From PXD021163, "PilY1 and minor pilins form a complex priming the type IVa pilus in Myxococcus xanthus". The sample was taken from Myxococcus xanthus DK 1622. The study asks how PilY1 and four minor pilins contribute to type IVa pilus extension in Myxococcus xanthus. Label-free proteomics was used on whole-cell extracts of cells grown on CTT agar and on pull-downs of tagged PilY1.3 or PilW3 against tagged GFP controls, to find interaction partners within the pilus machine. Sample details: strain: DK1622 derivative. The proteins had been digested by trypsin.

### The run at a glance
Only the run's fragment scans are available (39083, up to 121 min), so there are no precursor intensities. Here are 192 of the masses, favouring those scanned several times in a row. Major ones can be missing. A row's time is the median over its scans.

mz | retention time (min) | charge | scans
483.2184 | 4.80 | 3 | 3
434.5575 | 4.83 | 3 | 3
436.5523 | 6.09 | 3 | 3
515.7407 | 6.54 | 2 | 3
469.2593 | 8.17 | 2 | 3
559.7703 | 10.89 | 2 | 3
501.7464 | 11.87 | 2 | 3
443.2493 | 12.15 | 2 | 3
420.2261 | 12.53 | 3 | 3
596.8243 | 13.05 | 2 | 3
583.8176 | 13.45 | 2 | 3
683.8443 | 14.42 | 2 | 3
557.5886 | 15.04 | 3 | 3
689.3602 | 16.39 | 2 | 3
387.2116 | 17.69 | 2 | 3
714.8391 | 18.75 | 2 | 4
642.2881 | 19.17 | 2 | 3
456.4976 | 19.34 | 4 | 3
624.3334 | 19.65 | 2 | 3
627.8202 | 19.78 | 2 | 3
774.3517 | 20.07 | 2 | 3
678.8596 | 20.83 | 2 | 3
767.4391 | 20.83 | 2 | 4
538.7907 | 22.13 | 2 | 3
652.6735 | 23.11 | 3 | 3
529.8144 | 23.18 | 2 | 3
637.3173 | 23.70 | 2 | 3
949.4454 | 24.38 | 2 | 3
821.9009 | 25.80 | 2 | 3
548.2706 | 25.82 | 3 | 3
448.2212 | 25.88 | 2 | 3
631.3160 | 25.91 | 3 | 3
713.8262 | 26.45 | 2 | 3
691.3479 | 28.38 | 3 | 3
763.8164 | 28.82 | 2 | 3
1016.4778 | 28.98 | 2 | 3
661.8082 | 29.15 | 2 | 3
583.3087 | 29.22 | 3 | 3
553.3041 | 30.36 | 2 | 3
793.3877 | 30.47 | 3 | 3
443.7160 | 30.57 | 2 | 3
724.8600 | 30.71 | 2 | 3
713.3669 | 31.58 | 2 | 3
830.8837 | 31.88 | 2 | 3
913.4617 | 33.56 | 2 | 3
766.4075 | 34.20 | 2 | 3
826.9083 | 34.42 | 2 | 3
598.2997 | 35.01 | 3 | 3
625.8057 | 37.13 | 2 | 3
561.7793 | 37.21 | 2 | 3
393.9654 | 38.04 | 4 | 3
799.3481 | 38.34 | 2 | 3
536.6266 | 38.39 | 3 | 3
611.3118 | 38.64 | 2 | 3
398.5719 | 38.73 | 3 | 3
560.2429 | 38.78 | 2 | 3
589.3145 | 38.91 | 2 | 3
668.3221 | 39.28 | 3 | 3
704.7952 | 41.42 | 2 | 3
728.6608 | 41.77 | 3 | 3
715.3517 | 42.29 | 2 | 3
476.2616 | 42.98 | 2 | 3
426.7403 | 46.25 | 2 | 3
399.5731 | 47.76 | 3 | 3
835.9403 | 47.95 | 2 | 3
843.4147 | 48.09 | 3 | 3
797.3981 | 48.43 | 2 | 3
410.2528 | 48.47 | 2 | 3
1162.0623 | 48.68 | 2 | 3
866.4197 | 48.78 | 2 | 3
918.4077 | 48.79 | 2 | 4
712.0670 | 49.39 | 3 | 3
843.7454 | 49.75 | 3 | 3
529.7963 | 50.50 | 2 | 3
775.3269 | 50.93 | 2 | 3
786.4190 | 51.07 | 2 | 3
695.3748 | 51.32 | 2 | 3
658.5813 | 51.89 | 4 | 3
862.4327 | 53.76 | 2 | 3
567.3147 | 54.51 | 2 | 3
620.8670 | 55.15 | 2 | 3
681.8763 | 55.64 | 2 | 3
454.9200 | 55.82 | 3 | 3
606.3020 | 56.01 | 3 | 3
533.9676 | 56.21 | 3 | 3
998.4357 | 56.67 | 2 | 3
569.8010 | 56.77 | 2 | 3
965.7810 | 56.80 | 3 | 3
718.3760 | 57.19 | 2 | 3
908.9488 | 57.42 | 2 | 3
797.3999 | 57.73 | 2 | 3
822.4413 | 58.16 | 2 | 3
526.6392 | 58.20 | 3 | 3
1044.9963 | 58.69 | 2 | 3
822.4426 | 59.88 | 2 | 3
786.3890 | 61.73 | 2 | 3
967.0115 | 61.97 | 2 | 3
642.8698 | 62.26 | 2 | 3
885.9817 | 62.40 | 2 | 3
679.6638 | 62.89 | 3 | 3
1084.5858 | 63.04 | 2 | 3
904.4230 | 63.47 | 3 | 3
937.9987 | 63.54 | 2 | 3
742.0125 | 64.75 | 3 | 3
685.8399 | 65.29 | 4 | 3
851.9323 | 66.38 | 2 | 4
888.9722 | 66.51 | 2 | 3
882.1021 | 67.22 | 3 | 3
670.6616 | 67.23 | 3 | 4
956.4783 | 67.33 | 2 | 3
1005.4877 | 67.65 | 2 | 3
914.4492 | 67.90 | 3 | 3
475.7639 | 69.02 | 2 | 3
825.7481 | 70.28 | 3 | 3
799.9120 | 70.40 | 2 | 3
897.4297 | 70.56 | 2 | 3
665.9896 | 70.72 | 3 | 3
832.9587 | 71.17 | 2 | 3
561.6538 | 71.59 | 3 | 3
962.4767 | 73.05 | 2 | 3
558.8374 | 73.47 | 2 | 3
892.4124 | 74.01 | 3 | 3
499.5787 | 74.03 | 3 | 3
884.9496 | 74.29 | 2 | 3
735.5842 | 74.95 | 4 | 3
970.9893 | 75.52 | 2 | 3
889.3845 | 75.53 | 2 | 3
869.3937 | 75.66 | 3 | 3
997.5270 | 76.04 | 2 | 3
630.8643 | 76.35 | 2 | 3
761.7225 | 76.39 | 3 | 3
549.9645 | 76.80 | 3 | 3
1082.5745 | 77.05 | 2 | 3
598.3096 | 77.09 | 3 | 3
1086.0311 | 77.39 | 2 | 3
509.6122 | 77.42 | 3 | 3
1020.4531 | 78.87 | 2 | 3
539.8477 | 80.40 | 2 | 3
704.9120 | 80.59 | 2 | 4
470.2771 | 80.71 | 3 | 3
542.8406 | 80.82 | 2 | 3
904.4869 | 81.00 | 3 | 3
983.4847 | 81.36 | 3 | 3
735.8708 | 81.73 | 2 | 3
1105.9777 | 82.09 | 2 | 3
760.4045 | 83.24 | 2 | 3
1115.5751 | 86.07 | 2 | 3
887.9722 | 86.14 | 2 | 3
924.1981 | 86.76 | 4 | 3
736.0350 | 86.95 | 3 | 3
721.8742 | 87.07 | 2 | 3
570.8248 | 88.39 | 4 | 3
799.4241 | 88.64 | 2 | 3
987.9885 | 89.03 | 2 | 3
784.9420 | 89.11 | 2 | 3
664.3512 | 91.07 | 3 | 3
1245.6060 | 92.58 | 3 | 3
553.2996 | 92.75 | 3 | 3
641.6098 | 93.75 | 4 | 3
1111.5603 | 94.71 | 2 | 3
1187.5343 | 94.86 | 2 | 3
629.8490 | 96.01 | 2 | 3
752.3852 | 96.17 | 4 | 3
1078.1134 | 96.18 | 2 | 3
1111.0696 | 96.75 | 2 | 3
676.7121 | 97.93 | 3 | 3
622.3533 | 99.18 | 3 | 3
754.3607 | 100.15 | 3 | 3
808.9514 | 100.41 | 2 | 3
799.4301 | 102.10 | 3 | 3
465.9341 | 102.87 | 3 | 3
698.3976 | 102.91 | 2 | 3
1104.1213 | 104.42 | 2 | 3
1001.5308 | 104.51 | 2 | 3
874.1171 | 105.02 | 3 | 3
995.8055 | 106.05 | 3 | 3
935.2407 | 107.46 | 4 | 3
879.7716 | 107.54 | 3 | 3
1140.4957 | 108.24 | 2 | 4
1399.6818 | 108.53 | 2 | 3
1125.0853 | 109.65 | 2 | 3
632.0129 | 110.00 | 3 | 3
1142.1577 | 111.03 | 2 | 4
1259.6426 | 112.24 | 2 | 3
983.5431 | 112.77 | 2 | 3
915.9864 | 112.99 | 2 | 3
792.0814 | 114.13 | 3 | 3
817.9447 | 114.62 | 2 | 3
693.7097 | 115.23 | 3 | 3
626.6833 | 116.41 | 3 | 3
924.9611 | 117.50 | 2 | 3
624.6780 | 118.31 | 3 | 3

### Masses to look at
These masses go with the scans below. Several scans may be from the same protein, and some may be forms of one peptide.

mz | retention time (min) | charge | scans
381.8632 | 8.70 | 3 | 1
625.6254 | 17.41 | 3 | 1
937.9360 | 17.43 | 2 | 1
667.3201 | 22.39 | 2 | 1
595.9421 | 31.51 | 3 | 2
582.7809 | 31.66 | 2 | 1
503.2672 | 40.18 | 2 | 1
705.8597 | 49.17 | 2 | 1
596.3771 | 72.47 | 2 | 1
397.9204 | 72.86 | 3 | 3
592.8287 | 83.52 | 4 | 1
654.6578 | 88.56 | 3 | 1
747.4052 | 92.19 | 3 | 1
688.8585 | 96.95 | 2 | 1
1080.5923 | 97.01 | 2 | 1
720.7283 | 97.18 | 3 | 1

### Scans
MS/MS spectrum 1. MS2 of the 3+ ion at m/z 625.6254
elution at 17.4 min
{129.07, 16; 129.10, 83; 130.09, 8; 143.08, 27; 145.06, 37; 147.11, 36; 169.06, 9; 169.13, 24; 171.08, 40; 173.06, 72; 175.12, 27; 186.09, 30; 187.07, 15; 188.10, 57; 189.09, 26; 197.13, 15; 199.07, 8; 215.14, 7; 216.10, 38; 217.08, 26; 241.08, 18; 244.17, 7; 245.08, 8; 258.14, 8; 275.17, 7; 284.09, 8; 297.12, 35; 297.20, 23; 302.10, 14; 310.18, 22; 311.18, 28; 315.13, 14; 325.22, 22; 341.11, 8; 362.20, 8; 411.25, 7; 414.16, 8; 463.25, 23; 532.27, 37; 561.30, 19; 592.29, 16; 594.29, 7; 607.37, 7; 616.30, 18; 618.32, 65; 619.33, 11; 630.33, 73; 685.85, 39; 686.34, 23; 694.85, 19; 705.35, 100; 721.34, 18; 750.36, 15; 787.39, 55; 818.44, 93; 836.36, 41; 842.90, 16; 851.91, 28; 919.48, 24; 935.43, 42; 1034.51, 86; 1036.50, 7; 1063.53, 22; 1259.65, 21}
Proposed sequence: GDEGQEPVKVDEETSQK - 99%
Protein: Uncharacterized protein (MXAN_4833, Q1D2X9)
Peak annotations: y1-H2O = 129.10, y1-NH3 = 130.09, a2 = 145.06, y1 = 147.11, b2 = 173.06, y2-NH3 = 258.14, y2 = 275.17, b3-H2O = 284.09, EGQ-H2O internal = 297.12, b3 = 302.10, EGQ internal = 315.13, PVK internal = 325.22, b4-H2O = 341.11, y3 = 362.20, y4 = 463.25, y9^2 = 532.27, y5 = 592.29, y11^2 = 630.33, y12^2 = 694.85, y6 = 721.34, y13-NH3^2 = 750.36, y14^2 = 787.39, y7 = 836.36, y15-H2O^2 = 842.90, y15^2 = 851.91, y8 = 935.43, y9 = 1063.53, y11 = 1259.65

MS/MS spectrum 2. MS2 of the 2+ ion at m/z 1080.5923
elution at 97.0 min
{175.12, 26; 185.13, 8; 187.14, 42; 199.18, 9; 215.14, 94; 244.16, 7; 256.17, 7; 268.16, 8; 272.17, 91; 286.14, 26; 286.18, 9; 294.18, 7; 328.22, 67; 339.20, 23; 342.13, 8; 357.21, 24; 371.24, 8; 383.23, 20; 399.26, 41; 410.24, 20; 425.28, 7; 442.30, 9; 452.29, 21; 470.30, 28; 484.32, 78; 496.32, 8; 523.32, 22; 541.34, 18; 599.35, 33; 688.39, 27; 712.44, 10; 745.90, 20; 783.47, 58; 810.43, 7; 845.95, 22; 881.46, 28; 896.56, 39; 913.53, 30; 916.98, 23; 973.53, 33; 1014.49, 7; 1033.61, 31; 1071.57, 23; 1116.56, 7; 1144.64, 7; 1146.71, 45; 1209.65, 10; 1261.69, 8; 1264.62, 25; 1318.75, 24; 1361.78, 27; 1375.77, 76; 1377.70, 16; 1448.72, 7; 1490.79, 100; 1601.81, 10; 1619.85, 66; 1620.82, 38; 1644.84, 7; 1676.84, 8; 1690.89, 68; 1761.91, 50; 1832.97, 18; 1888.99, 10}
Proposed sequence: TLLAAAEN[Deamidated]GGDLHLALDLVPR - 99%
Protein: Uncharacterized protein (MXAN_1453, Q1DCB3)
Peak annotations: y1 = 175.12, LA internal = 185.13, a2 = 187.14, b2 = 215.14, LAA internal = 256.17, y2 = 272.17, GDL internal = 286.14, b3 = 328.22, y3 = 371.24, b4 = 399.26, a5 = 442.30, b5-H2O = 452.29, b5 = 470.30, y4 = 484.32, b6-H2O = 523.32, b6 = 541.34, y5 = 599.35, y13^2 = 688.39, y6 = 712.44, y14^2 = 745.90, y7 = 783.47, y15^2 = 810.43, y16^2 = 845.95, y17^2 = 881.46, y8 = 896.56, y18^2 = 916.98, y19^2 = 973.53, b11 = 1014.49, y9 = 1033.61, precursor-H2O^2 = 1071.57, y10 = 1146.71, b13 = 1264.62, y12 = 1318.75, y13 = 1375.77, b14 = 1377.70, b15 = 1448.72, y14 = 1490.79, y15-H2O = 1601.81, y15 = 1619.85, b17 = 1676.84, y16 = 1690.89, y17 = 1761.91, y18 = 1832.97, b19 = 1888.99

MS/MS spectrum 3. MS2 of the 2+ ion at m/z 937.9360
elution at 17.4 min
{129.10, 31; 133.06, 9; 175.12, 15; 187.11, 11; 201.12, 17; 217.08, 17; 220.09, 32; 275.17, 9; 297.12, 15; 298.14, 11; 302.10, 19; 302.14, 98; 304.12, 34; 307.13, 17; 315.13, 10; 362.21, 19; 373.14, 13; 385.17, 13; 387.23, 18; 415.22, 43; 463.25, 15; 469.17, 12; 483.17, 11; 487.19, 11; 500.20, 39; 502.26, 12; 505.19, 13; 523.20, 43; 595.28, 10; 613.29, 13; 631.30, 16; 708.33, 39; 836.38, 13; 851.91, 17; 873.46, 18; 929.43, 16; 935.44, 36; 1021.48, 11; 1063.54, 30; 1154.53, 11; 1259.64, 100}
Same neutral mass as scan 1, in a different charge state and at about the same time. The peaks in common include scan 1's y2, y3, y4, y7, y8, y9, y11 and y15^2.
Proposed sequence: GDEGQEPVKVDEETSQK - 99%
Protein: Uncharacterized protein (MXAN_4833, Q1D2X9)
Peak annotations: y1-H2O = 129.10, y2 = 275.17, EGQ-H2O internal = 297.12, b3 = 302.10, EGQ internal = 315.13, y3 = 362.21, y4 = 463.25, b5-H2O = 469.17, y7 = 836.38, y15^2 = 851.91, precursor-NH3^2 = 929.43, y8 = 935.44, b10-H2O = 1021.48, y9 = 1063.54, b11 = 1154.53, y11 = 1259.64

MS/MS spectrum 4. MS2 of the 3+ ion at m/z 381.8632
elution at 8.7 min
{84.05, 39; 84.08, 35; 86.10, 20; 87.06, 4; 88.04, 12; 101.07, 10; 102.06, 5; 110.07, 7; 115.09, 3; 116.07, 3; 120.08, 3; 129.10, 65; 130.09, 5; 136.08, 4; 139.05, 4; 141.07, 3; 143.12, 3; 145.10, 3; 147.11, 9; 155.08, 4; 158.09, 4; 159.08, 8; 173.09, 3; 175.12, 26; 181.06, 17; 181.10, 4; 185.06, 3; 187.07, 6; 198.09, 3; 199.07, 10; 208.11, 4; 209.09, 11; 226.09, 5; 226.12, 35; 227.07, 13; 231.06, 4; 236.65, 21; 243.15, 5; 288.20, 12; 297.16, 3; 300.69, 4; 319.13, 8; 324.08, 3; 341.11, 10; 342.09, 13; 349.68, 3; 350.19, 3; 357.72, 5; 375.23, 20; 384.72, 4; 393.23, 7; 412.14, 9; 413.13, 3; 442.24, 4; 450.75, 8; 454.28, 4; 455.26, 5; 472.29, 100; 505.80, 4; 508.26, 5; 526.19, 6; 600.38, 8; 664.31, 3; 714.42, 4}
Proposed sequence: QDDANKPSLR - 99%
Protein: Uncharacterized protein (MXAN_4833, Q1D2X9)
Peak annotations: Q-NH3 immonium = 84.05, K-NH3 immonium = 84.08, L/I immonium = 86.10, N immonium = 87.06, D immonium = 88.04, a1 = 101.07, y1-NH3 = 158.09, DA-CO internal = 159.08, y1 = 175.12, DA internal = 187.07, b2-NH3 = 227.07, DD internal = 231.06, y4^2 = 236.65, NK internal = 243.15, y2 = 288.20, y5^2 = 300.69, b3-H2O = 341.11, b3-NH3 = 342.09, y6^2 = 357.72, y3 = 375.23, y7-NH3^2 = 384.72, y7^2 = 393.23, b4-H2O = 412.14, b4-NH3 = 413.13, y8-NH3^2 = 442.24, y8^2 = 450.75, y4-H2O = 454.28, y4-NH3 = 455.26, y4 = 472.29, y9^2 = 508.26, b5-H2O = 526.19, y5 = 600.38, y6 = 714.42

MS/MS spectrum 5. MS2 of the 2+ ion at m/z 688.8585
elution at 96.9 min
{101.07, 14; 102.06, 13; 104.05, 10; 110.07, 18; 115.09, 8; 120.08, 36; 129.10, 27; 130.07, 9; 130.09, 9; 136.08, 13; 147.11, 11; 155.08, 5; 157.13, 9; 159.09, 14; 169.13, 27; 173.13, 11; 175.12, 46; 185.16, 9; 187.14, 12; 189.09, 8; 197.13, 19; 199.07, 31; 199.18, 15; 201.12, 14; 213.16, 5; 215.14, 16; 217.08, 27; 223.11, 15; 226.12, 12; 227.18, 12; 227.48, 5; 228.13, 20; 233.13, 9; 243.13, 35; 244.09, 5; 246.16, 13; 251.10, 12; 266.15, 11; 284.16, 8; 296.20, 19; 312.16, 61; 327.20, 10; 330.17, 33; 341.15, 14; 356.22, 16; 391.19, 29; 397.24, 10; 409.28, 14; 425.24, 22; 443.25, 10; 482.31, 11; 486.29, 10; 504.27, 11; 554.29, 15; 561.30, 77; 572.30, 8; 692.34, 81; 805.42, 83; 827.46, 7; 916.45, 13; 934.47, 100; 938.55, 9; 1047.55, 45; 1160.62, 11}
Proposed sequence: ESLLELMGISER - 99%
Protein: Uncharacterized protein (MXAN_1453, Q1DCB3)
Peak annotations: a1 = 102.06, M immonium = 104.05, SL-CO internal = 173.13, y1 = 175.12, a2 = 189.09, b2-H2O = 199.07, LL-CO internal = 199.18, SL internal = 201.12, LE-CO internal = 215.14, b2 = 217.08, LL internal = 227.18, LE internal = 243.13, b3-H2O = 312.16, b3 = 330.17, LLE internal = 356.22, y3 = 391.19, b4-H2O = 425.24, b4 = 443.25, y4 = 504.27, b5-H2O = 554.29, y5 = 561.30, b5 = 572.30, y6 = 692.34, y7 = 805.42, y8-H2O = 916.45, y8 = 934.47, y9 = 1047.55

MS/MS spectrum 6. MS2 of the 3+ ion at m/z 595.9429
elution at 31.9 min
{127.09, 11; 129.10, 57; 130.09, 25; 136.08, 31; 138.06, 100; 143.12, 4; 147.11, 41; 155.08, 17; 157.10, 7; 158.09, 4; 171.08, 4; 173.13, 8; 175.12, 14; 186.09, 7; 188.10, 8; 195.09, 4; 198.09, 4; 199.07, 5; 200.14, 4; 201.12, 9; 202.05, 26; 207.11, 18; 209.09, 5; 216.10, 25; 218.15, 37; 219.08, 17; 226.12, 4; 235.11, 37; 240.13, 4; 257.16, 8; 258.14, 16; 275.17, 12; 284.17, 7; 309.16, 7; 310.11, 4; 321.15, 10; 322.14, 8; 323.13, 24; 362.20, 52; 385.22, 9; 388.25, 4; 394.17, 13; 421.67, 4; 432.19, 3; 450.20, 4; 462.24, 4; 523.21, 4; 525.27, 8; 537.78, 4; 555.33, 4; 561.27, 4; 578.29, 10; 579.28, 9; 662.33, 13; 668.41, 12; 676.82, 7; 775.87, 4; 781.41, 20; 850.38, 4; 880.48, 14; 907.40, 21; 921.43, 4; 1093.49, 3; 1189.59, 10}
Proposed sequence: no confident match

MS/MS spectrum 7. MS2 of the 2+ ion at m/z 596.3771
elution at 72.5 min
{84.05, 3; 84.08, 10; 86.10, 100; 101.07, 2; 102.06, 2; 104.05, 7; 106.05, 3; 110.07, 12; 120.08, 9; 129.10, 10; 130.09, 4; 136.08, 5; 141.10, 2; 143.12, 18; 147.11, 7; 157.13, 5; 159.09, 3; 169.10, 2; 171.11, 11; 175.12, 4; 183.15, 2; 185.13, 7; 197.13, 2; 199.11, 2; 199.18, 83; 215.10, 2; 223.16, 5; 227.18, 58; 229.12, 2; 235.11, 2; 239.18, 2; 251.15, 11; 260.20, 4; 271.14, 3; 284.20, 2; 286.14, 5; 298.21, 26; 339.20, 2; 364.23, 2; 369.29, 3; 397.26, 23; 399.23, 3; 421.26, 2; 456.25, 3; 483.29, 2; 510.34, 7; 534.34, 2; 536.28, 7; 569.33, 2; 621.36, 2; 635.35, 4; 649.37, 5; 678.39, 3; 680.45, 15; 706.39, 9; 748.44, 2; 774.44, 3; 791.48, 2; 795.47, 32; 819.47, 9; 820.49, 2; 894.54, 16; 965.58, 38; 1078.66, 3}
Proposed sequence: LLAVDGLIHIK - 99%
Protein: Uncharacterized protein (MXAN_1453, Q1DCB3)
Peak annotations: K-NH3 immonium = 84.08, L/I immonium = 86.10, H immonium = 110.07, y1-H2O = 129.10, y1-NH3 = 130.09, AV-CO internal = 143.12, y1 = 147.11, LA-CO internal = 157.13, AV internal = 171.11, LA internal = 185.13, a2 = 199.18, VD internal = 215.10, IH-CO internal = 223.16, b2 = 227.18, IH internal = 251.15, y2 = 260.20, LAV internal = 284.20, AVD internal = 286.14, b3 = 298.21, LIH internal = 364.23, y3 = 397.26, LAVD internal = 399.23, GLIH internal = 421.26, y9^2 = 483.29, y4 = 510.34, b6 = 569.33, y6 = 680.45, y7 = 795.47, y8 = 894.54, y9 = 965.58, y10 = 1078.66

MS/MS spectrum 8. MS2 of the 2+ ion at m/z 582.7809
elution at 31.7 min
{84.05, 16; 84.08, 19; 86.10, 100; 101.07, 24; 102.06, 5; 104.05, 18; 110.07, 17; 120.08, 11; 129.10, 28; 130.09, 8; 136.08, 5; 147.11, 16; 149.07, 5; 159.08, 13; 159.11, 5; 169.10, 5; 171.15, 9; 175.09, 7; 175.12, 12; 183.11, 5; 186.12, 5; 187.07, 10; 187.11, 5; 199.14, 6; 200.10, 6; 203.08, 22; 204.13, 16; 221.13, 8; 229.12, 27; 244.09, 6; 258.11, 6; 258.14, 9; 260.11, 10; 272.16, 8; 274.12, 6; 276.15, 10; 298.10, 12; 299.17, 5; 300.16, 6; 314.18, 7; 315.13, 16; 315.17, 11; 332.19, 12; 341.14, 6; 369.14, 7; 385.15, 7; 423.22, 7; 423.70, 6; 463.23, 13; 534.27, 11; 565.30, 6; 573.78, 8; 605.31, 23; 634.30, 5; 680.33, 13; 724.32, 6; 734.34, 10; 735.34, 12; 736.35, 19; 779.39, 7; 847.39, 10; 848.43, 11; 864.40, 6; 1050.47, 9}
Proposed sequence: QDAAVDAAFEK - 99%
Protein: Uncharacterized protein (MXAN_1453, Q1DCB3)
Peak annotations: E-H2O immonium = 84.05, K-NH3 immonium = 84.08, a1 = 101.07, E immonium = 102.06, F immonium = 120.08, y1-H2O = 129.10, y1-NH3 = 130.09, y1 = 147.11, b2 = 244.09, DAA internal = 258.11, y2-H2O = 258.14, y2 = 276.15, b3-NH3 = 298.10, b3 = 315.13, b4-NH3 = 369.14, y3 = 423.22, y5 = 565.30, precursor-H2O^2 = 573.78, y6 = 680.33, b8-H2O = 724.32, y7 = 779.39

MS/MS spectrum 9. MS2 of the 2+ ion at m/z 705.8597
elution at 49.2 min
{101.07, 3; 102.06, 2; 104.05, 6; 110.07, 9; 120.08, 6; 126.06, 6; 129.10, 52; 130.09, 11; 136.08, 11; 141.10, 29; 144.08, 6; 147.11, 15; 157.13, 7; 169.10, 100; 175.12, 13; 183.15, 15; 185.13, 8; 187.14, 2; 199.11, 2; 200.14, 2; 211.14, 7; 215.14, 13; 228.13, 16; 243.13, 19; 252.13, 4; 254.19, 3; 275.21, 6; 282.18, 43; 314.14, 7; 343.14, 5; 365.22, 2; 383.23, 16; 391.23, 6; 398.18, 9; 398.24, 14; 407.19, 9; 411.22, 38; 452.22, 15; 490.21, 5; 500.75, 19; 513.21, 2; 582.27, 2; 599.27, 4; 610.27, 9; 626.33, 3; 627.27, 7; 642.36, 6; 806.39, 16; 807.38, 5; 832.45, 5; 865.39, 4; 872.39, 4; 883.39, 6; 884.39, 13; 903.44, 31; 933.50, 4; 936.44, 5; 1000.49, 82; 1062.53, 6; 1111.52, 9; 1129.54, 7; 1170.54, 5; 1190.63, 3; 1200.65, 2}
Proposed sequence: unassigned

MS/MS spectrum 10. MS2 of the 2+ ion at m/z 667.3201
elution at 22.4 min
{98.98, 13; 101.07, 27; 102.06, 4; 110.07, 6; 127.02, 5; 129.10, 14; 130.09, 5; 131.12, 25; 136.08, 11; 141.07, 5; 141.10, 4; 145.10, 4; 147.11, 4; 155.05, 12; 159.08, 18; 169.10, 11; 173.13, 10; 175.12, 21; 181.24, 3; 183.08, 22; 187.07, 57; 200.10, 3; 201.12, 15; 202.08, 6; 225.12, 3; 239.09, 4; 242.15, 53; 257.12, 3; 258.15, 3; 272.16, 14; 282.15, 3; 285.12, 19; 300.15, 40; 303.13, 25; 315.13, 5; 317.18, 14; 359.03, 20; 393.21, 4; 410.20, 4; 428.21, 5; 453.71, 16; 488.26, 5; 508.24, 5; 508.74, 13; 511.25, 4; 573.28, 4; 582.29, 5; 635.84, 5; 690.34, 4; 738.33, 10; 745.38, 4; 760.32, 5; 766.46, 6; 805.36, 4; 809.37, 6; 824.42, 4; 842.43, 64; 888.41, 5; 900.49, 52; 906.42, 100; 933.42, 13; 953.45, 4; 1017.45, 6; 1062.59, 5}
Proposed sequence: GELQPATEDM[Oxidation]VK - 99%
Protein: Uncharacterized protein (MXAN_1453, Q1DCB3)
Peak annotations: Q immonium = 101.07, E immonium = 102.06, y1-H2O = 129.10, y1-NH3 = 130.09, y1 = 147.11, a2 = 159.08, b2 = 187.07, a3 = 272.16, b3-H2O = 282.15, b3 = 300.15, y3 = 393.21, b4-H2O = 410.20, b4 = 428.21, y8^2 = 453.71, y4 = 508.24, y9-H2O^2 = 508.74, y5-CH4SO = 573.28, y6 = 738.33, y7 = 809.37, y8-CH4SO = 842.43, y8-H2O = 888.41, y8 = 906.42, y9-NH3 = 1017.45

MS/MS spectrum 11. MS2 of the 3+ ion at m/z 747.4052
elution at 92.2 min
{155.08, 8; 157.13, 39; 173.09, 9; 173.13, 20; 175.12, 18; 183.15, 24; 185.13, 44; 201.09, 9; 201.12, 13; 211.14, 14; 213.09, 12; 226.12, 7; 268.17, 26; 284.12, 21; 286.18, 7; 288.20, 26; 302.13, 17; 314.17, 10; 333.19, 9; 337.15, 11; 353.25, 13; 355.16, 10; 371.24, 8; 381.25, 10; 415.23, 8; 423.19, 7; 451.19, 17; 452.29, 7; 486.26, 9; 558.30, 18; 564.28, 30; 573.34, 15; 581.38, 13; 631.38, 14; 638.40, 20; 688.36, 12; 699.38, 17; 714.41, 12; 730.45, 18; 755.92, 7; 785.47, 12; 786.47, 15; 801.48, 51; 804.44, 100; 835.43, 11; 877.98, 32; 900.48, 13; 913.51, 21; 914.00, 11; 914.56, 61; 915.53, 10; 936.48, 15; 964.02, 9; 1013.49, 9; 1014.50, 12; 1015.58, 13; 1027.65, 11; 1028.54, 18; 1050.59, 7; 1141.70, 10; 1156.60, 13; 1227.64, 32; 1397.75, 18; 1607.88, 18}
Proposed sequence: LAETAFPLGIAQQWRPQWK - 99%
Protein: Uncharacterized protein (MXAN_1453, Q1DCB3)
Peak annotations: a2 = 157.13, b2 = 185.13, PLG internal = 268.17, AET-H2O internal = 284.12, a3 = 286.18, AET internal = 302.13, b3 = 314.17, y2 = 333.19, PLGI internal = 381.25, PLGIA internal = 452.29, y4 = 558.30, y11^2 = 699.38, y5 = 714.41, y12^2 = 755.92, y13^2 = 804.44, y14^2 = 877.98, b9 = 900.48, y16^2 = 964.02, y7 = 1028.54, y8 = 1156.60, y9 = 1227.64, y11 = 1397.75, y13 = 1607.88

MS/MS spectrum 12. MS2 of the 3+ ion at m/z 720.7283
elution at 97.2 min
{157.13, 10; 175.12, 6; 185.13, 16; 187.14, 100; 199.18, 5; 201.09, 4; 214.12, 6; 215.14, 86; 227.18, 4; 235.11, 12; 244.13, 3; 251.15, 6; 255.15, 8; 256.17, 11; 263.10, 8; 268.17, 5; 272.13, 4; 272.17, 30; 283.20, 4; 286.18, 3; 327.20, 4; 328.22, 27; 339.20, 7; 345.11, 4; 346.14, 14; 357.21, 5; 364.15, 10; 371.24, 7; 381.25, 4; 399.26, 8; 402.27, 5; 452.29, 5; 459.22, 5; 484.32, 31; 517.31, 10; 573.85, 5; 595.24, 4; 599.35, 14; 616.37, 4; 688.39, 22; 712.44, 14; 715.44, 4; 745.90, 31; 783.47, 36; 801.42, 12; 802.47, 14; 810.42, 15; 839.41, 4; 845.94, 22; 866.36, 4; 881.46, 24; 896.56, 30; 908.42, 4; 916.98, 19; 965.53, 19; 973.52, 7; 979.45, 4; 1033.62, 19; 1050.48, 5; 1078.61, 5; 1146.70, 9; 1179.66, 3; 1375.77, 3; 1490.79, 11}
Same neutral mass as scan 2, at another charge and at about the same time. The peaks in common include that scan's y13^2, y14, y14^2, y15^2, y16^2, y17^2, y18^2 and y19^2.
Proposed sequence: TLLAAAEN[Deamidated]GGDLHLALDLVPR - 99%
Protein: Uncharacterized protein (MXAN_1453, Q1DCB3)
Peak annotations: LA-CO internal = 157.13, y1 = 175.12, LA internal = 185.13, a2 = 187.14, LL-CO internal = 199.18, AE internal = 201.09, AAA internal = 214.12, b2 = 215.14, LL internal = 227.18, LH internal = 251.15, y2-NH3 = 255.15, LAA internal = 256.17, y2 = 272.17, LAAA internal = 327.20, b3 = 328.22, N[Deamidated]GGD internal = 345.11, b4-H2O = 381.25, b4 = 399.26, b5-H2O = 452.29, y4 = 484.32, y9^2 = 517.31, y10^2 = 573.85, y5 = 599.35, y13^2 = 688.39, y6 = 712.44, y14^2 = 745.90, y7 = 783.47, y15-H2O^2 = 801.42, y15^2 = 810.42, y16^2 = 845.94, y17^2 = 881.46, y8 = 896.56, y18^2 = 916.98, y19^2 = 973.52, y9 = 1033.62, y10 = 1146.70, y13 = 1375.77, y14 = 1490.79

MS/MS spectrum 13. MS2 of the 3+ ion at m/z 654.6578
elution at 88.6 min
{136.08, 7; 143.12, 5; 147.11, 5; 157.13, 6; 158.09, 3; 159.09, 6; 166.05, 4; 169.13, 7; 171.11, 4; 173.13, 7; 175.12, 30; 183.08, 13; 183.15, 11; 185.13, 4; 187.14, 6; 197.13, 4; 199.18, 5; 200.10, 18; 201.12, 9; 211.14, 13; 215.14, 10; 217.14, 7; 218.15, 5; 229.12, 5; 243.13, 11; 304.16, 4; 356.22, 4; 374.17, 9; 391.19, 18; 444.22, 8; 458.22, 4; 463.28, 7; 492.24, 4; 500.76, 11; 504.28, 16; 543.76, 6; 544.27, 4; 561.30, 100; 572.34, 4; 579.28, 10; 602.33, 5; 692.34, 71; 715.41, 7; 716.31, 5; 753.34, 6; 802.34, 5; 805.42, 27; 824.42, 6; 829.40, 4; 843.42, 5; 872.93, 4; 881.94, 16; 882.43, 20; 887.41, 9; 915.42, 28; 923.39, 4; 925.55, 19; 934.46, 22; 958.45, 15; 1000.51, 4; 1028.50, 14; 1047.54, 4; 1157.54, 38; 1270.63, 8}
Compared with scan 5, the neutral mass is about 585.25 Da heavier. Shared peaks include that scan's y1, y3, y4, y5, y6, y7, y8 and y9. Moved by the same mass: scan 5's b2 to 802.34 (b7 here), b3 to 915.42 (b8 here), b4 to 1028.50 (b9 here), b5 to 1157.54 (b10 here).
Proposed sequence: AQN[Deamidated]DRESLLELMGISER - 98%
Protein: Uncharacterized protein (MXAN_1453, Q1DCB3)
Peak annotations: GI-CO internal = 143.12, y1-NH3 = 158.09, GI internal = 171.11, SL-CO internal = 173.13, y1 = 175.12, b2-NH3 = 183.08, b2 = 200.10, SL internal = 201.12, LE-CO internal = 215.14, LE internal = 243.13, y2 = 304.16, LLE internal = 356.22, y3-NH3 = 374.17, y3 = 391.19, b8^2 = 458.22, y4 = 504.28, y5-NH3 = 544.27, y5 = 561.30, b10^2 = 579.28, y6 = 692.34, b7 = 802.34, y7 = 805.42, y14^2 = 824.42, y15-H2O^2 = 872.93, y15^2 = 881.94, y15^2 M+1 = 882.43, b8 = 915.42, y8 = 934.46, a9 = 1000.51, b9 = 1028.50, y9 = 1047.54, b10 = 1157.54, b11 = 1270.63

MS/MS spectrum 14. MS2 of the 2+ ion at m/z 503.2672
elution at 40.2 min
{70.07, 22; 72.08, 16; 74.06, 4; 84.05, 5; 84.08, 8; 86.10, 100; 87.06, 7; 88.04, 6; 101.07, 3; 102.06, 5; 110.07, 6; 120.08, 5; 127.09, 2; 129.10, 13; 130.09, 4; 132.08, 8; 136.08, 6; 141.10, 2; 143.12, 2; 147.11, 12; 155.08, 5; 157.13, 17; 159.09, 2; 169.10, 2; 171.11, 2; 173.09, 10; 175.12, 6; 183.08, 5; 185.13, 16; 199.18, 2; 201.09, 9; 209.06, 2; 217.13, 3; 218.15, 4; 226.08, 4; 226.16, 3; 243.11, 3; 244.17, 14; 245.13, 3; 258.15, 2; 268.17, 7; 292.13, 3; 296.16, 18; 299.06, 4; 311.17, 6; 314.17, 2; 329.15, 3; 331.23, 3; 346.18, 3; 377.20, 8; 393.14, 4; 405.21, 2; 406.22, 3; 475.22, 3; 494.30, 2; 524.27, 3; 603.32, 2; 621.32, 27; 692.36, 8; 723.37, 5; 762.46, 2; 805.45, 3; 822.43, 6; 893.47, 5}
Proposed sequence: EALAPFTEK - 99%
Protein: Uncharacterized protein (MXAN_1453, Q1DCB3)
Peak annotations: P immonium = 70.07, T immonium = 74.06, E-H2O immonium = 84.05, K-NH3 immonium = 84.08, L/I immonium = 86.10, a1 = 102.06, F immonium = 120.08, y1-H2O = 129.10, y1-NH3 = 130.09, AP-CO internal = 141.10, y1 = 147.11, AP internal = 169.10, a2 = 173.09, b2-H2O = 183.08, b2 = 201.09, PF-CO internal = 217.13, PF internal = 245.13, y2-H2O = 258.15, b3-H2O = 296.16, y5^2 = 311.17, b3 = 314.17, PFT internal = 346.18, y3 = 377.20, PFTE internal = 475.22, y4 = 524.27, y5-H2O = 603.32, y5 = 621.32, y6 = 692.36, y7 = 805.45
Looks chimeric with: IAVNDYIAK [z=2] - b2 = 185.13, y2 = 218.15, y3 = 331.23, y4 = 494.30, y6 = 723.37, y7 = 822.43, y8 = 893.47

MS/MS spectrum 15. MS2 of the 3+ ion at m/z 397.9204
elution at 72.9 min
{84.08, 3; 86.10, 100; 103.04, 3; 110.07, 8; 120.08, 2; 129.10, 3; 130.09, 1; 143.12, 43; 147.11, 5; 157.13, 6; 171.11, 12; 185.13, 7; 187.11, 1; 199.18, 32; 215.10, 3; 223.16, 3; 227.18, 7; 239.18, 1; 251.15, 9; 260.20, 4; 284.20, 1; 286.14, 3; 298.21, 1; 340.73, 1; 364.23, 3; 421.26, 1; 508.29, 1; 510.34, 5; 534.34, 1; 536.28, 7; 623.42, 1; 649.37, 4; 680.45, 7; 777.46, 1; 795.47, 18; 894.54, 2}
Same neutral mass as scan 7, at another charge and at about the same time. Shared peaks include that scan's b2, b3, y1, y2, y4, y6, y7 and y8.
Proposed sequence: LLAVDGLIHIK - 99%
Protein: Uncharacterized protein (MXAN_1453, Q1DCB3)
Peak annotations: K-NH3 immonium = 84.08, L/I immonium = 86.10, H immonium = 110.07, y1-H2O = 129.10, y1-NH3 = 130.09, AV-CO internal = 143.12, y1 = 147.11, LA-CO internal = 157.13, AV internal = 171.11, LA internal = 185.13, VD-CO internal = 187.11, a2 = 199.18, VD internal = 215.10, IH-CO internal = 223.16, b2 = 227.18, IH internal = 251.15, y2 = 260.20, LAV internal = 284.20, AVD internal = 286.14, b3 = 298.21, y6^2 = 340.73, LIH internal = 364.23, GLIH internal = 421.26, y4 = 510.34, y5 = 623.42, y6 = 680.45, y7-H2O = 777.46, y7 = 795.47, y8 = 894.54

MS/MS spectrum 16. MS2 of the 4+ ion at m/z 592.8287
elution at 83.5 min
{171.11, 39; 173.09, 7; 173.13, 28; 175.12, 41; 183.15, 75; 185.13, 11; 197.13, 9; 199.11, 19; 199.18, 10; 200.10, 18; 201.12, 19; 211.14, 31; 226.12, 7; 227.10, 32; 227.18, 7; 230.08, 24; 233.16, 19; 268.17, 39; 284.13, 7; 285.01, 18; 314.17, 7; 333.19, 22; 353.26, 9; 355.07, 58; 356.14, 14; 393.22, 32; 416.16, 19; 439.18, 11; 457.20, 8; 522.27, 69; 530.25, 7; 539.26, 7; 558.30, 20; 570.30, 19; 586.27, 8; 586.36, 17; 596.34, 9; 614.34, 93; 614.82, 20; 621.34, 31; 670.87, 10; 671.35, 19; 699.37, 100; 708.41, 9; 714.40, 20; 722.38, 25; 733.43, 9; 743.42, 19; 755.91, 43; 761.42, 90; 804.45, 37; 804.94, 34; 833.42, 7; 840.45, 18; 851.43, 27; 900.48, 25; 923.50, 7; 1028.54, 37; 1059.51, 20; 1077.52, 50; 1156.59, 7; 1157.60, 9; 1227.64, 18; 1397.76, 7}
Relative to scan 11, this peptide measures about 128.09 Da heavier. Recurring here: scan 11's y5, y7, y8, y9, y11, y11^2, y12^2 and y13^2.
Proposed sequence: KLAETAFPLGIAQQWRPQWK - 99%
Protein: Uncharacterized protein (MXAN_1453, Q1DCB3)
Peak annotations: PLG internal = 268.17, LAE internal = 314.17, y2 = 333.19, y4 = 558.30, y8-NH3^2 = 570.30, a6 = 586.36, b6-H2O = 596.34, b6 = 614.34, y10^2 = 670.87, y11^2 = 699.37, y5 = 714.40, a7 = 733.43, b7-H2O = 743.42, y12^2 = 755.91, b7 = 761.42, y13^2 = 804.45, b8-H2O = 840.45, y6 = 900.48, y7 = 1028.54, y8 = 1156.59, y8 M+1 = 1157.60, y9 = 1227.64, y11 = 1397.76

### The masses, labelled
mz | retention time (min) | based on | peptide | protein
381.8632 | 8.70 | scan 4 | QDDANKPSLR | Uncharacterized protein (Q1D2X9)
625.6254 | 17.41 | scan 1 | GDEGQEPVKVDEETSQK | Uncharacterized protein (Q1D2X9)
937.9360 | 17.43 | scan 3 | GDEGQEPVKVDEETSQK | Uncharacterized protein (Q1D2X9)
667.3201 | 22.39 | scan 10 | GELQPATEDM[Oxidation]VK | Uncharacterized protein (Q1DCB3)
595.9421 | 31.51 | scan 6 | no label | -
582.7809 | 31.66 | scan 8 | QDAAVDAAFEK | Uncharacterized protein (Q1DCB3)
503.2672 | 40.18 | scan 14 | EALAPFTEK | Uncharacterized protein (Q1DCB3)
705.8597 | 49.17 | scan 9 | no label | -
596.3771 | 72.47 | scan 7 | LLAVDGLIHIK | Uncharacterized protein (Q1DCB3)
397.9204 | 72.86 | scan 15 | LLAVDGLIHIK | Uncharacterized protein (Q1DCB3)
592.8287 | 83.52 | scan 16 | KLAETAFPLGIAQQWRPQWK | Uncharacterized protein (Q1DCB3)
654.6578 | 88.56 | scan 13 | AQN[Deamidated]DRESLLELMGISER | Uncharacterized protein (Q1DCB3)
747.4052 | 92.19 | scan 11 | LAETAFPLGIAQQWRPQWK | Uncharacterized protein (Q1DCB3)
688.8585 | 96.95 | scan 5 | ESLLELMGISER | Uncharacterized protein (Q1DCB3)
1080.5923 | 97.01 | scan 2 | TLLAAAEN[Deamidated]GGDLHLALDLVPR | Uncharacterized protein (Q1DCB3)
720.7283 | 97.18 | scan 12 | TLLAAAEN[Deamidated]GGDLHLALDLVPR | Uncharacterized protein (Q1DCB3)

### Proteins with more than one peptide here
- Scans 1, 3 and 4: 2 peptides of Uncharacterized protein (MXAN_4833, Q1D2X9). These scans cover residues 105-131 of its 144 residues.
- Scans 2, 5, 7, 8, 10, 11, 12, 13, 14, 15 and 16: 9 peptides of Uncharacterized protein (MXAN_1453, Q1DCB3). These scans cover residues 55-74, 123-133, 156-164, 212-223, 236-246, 257-277 and 284-300 of its 317 residues.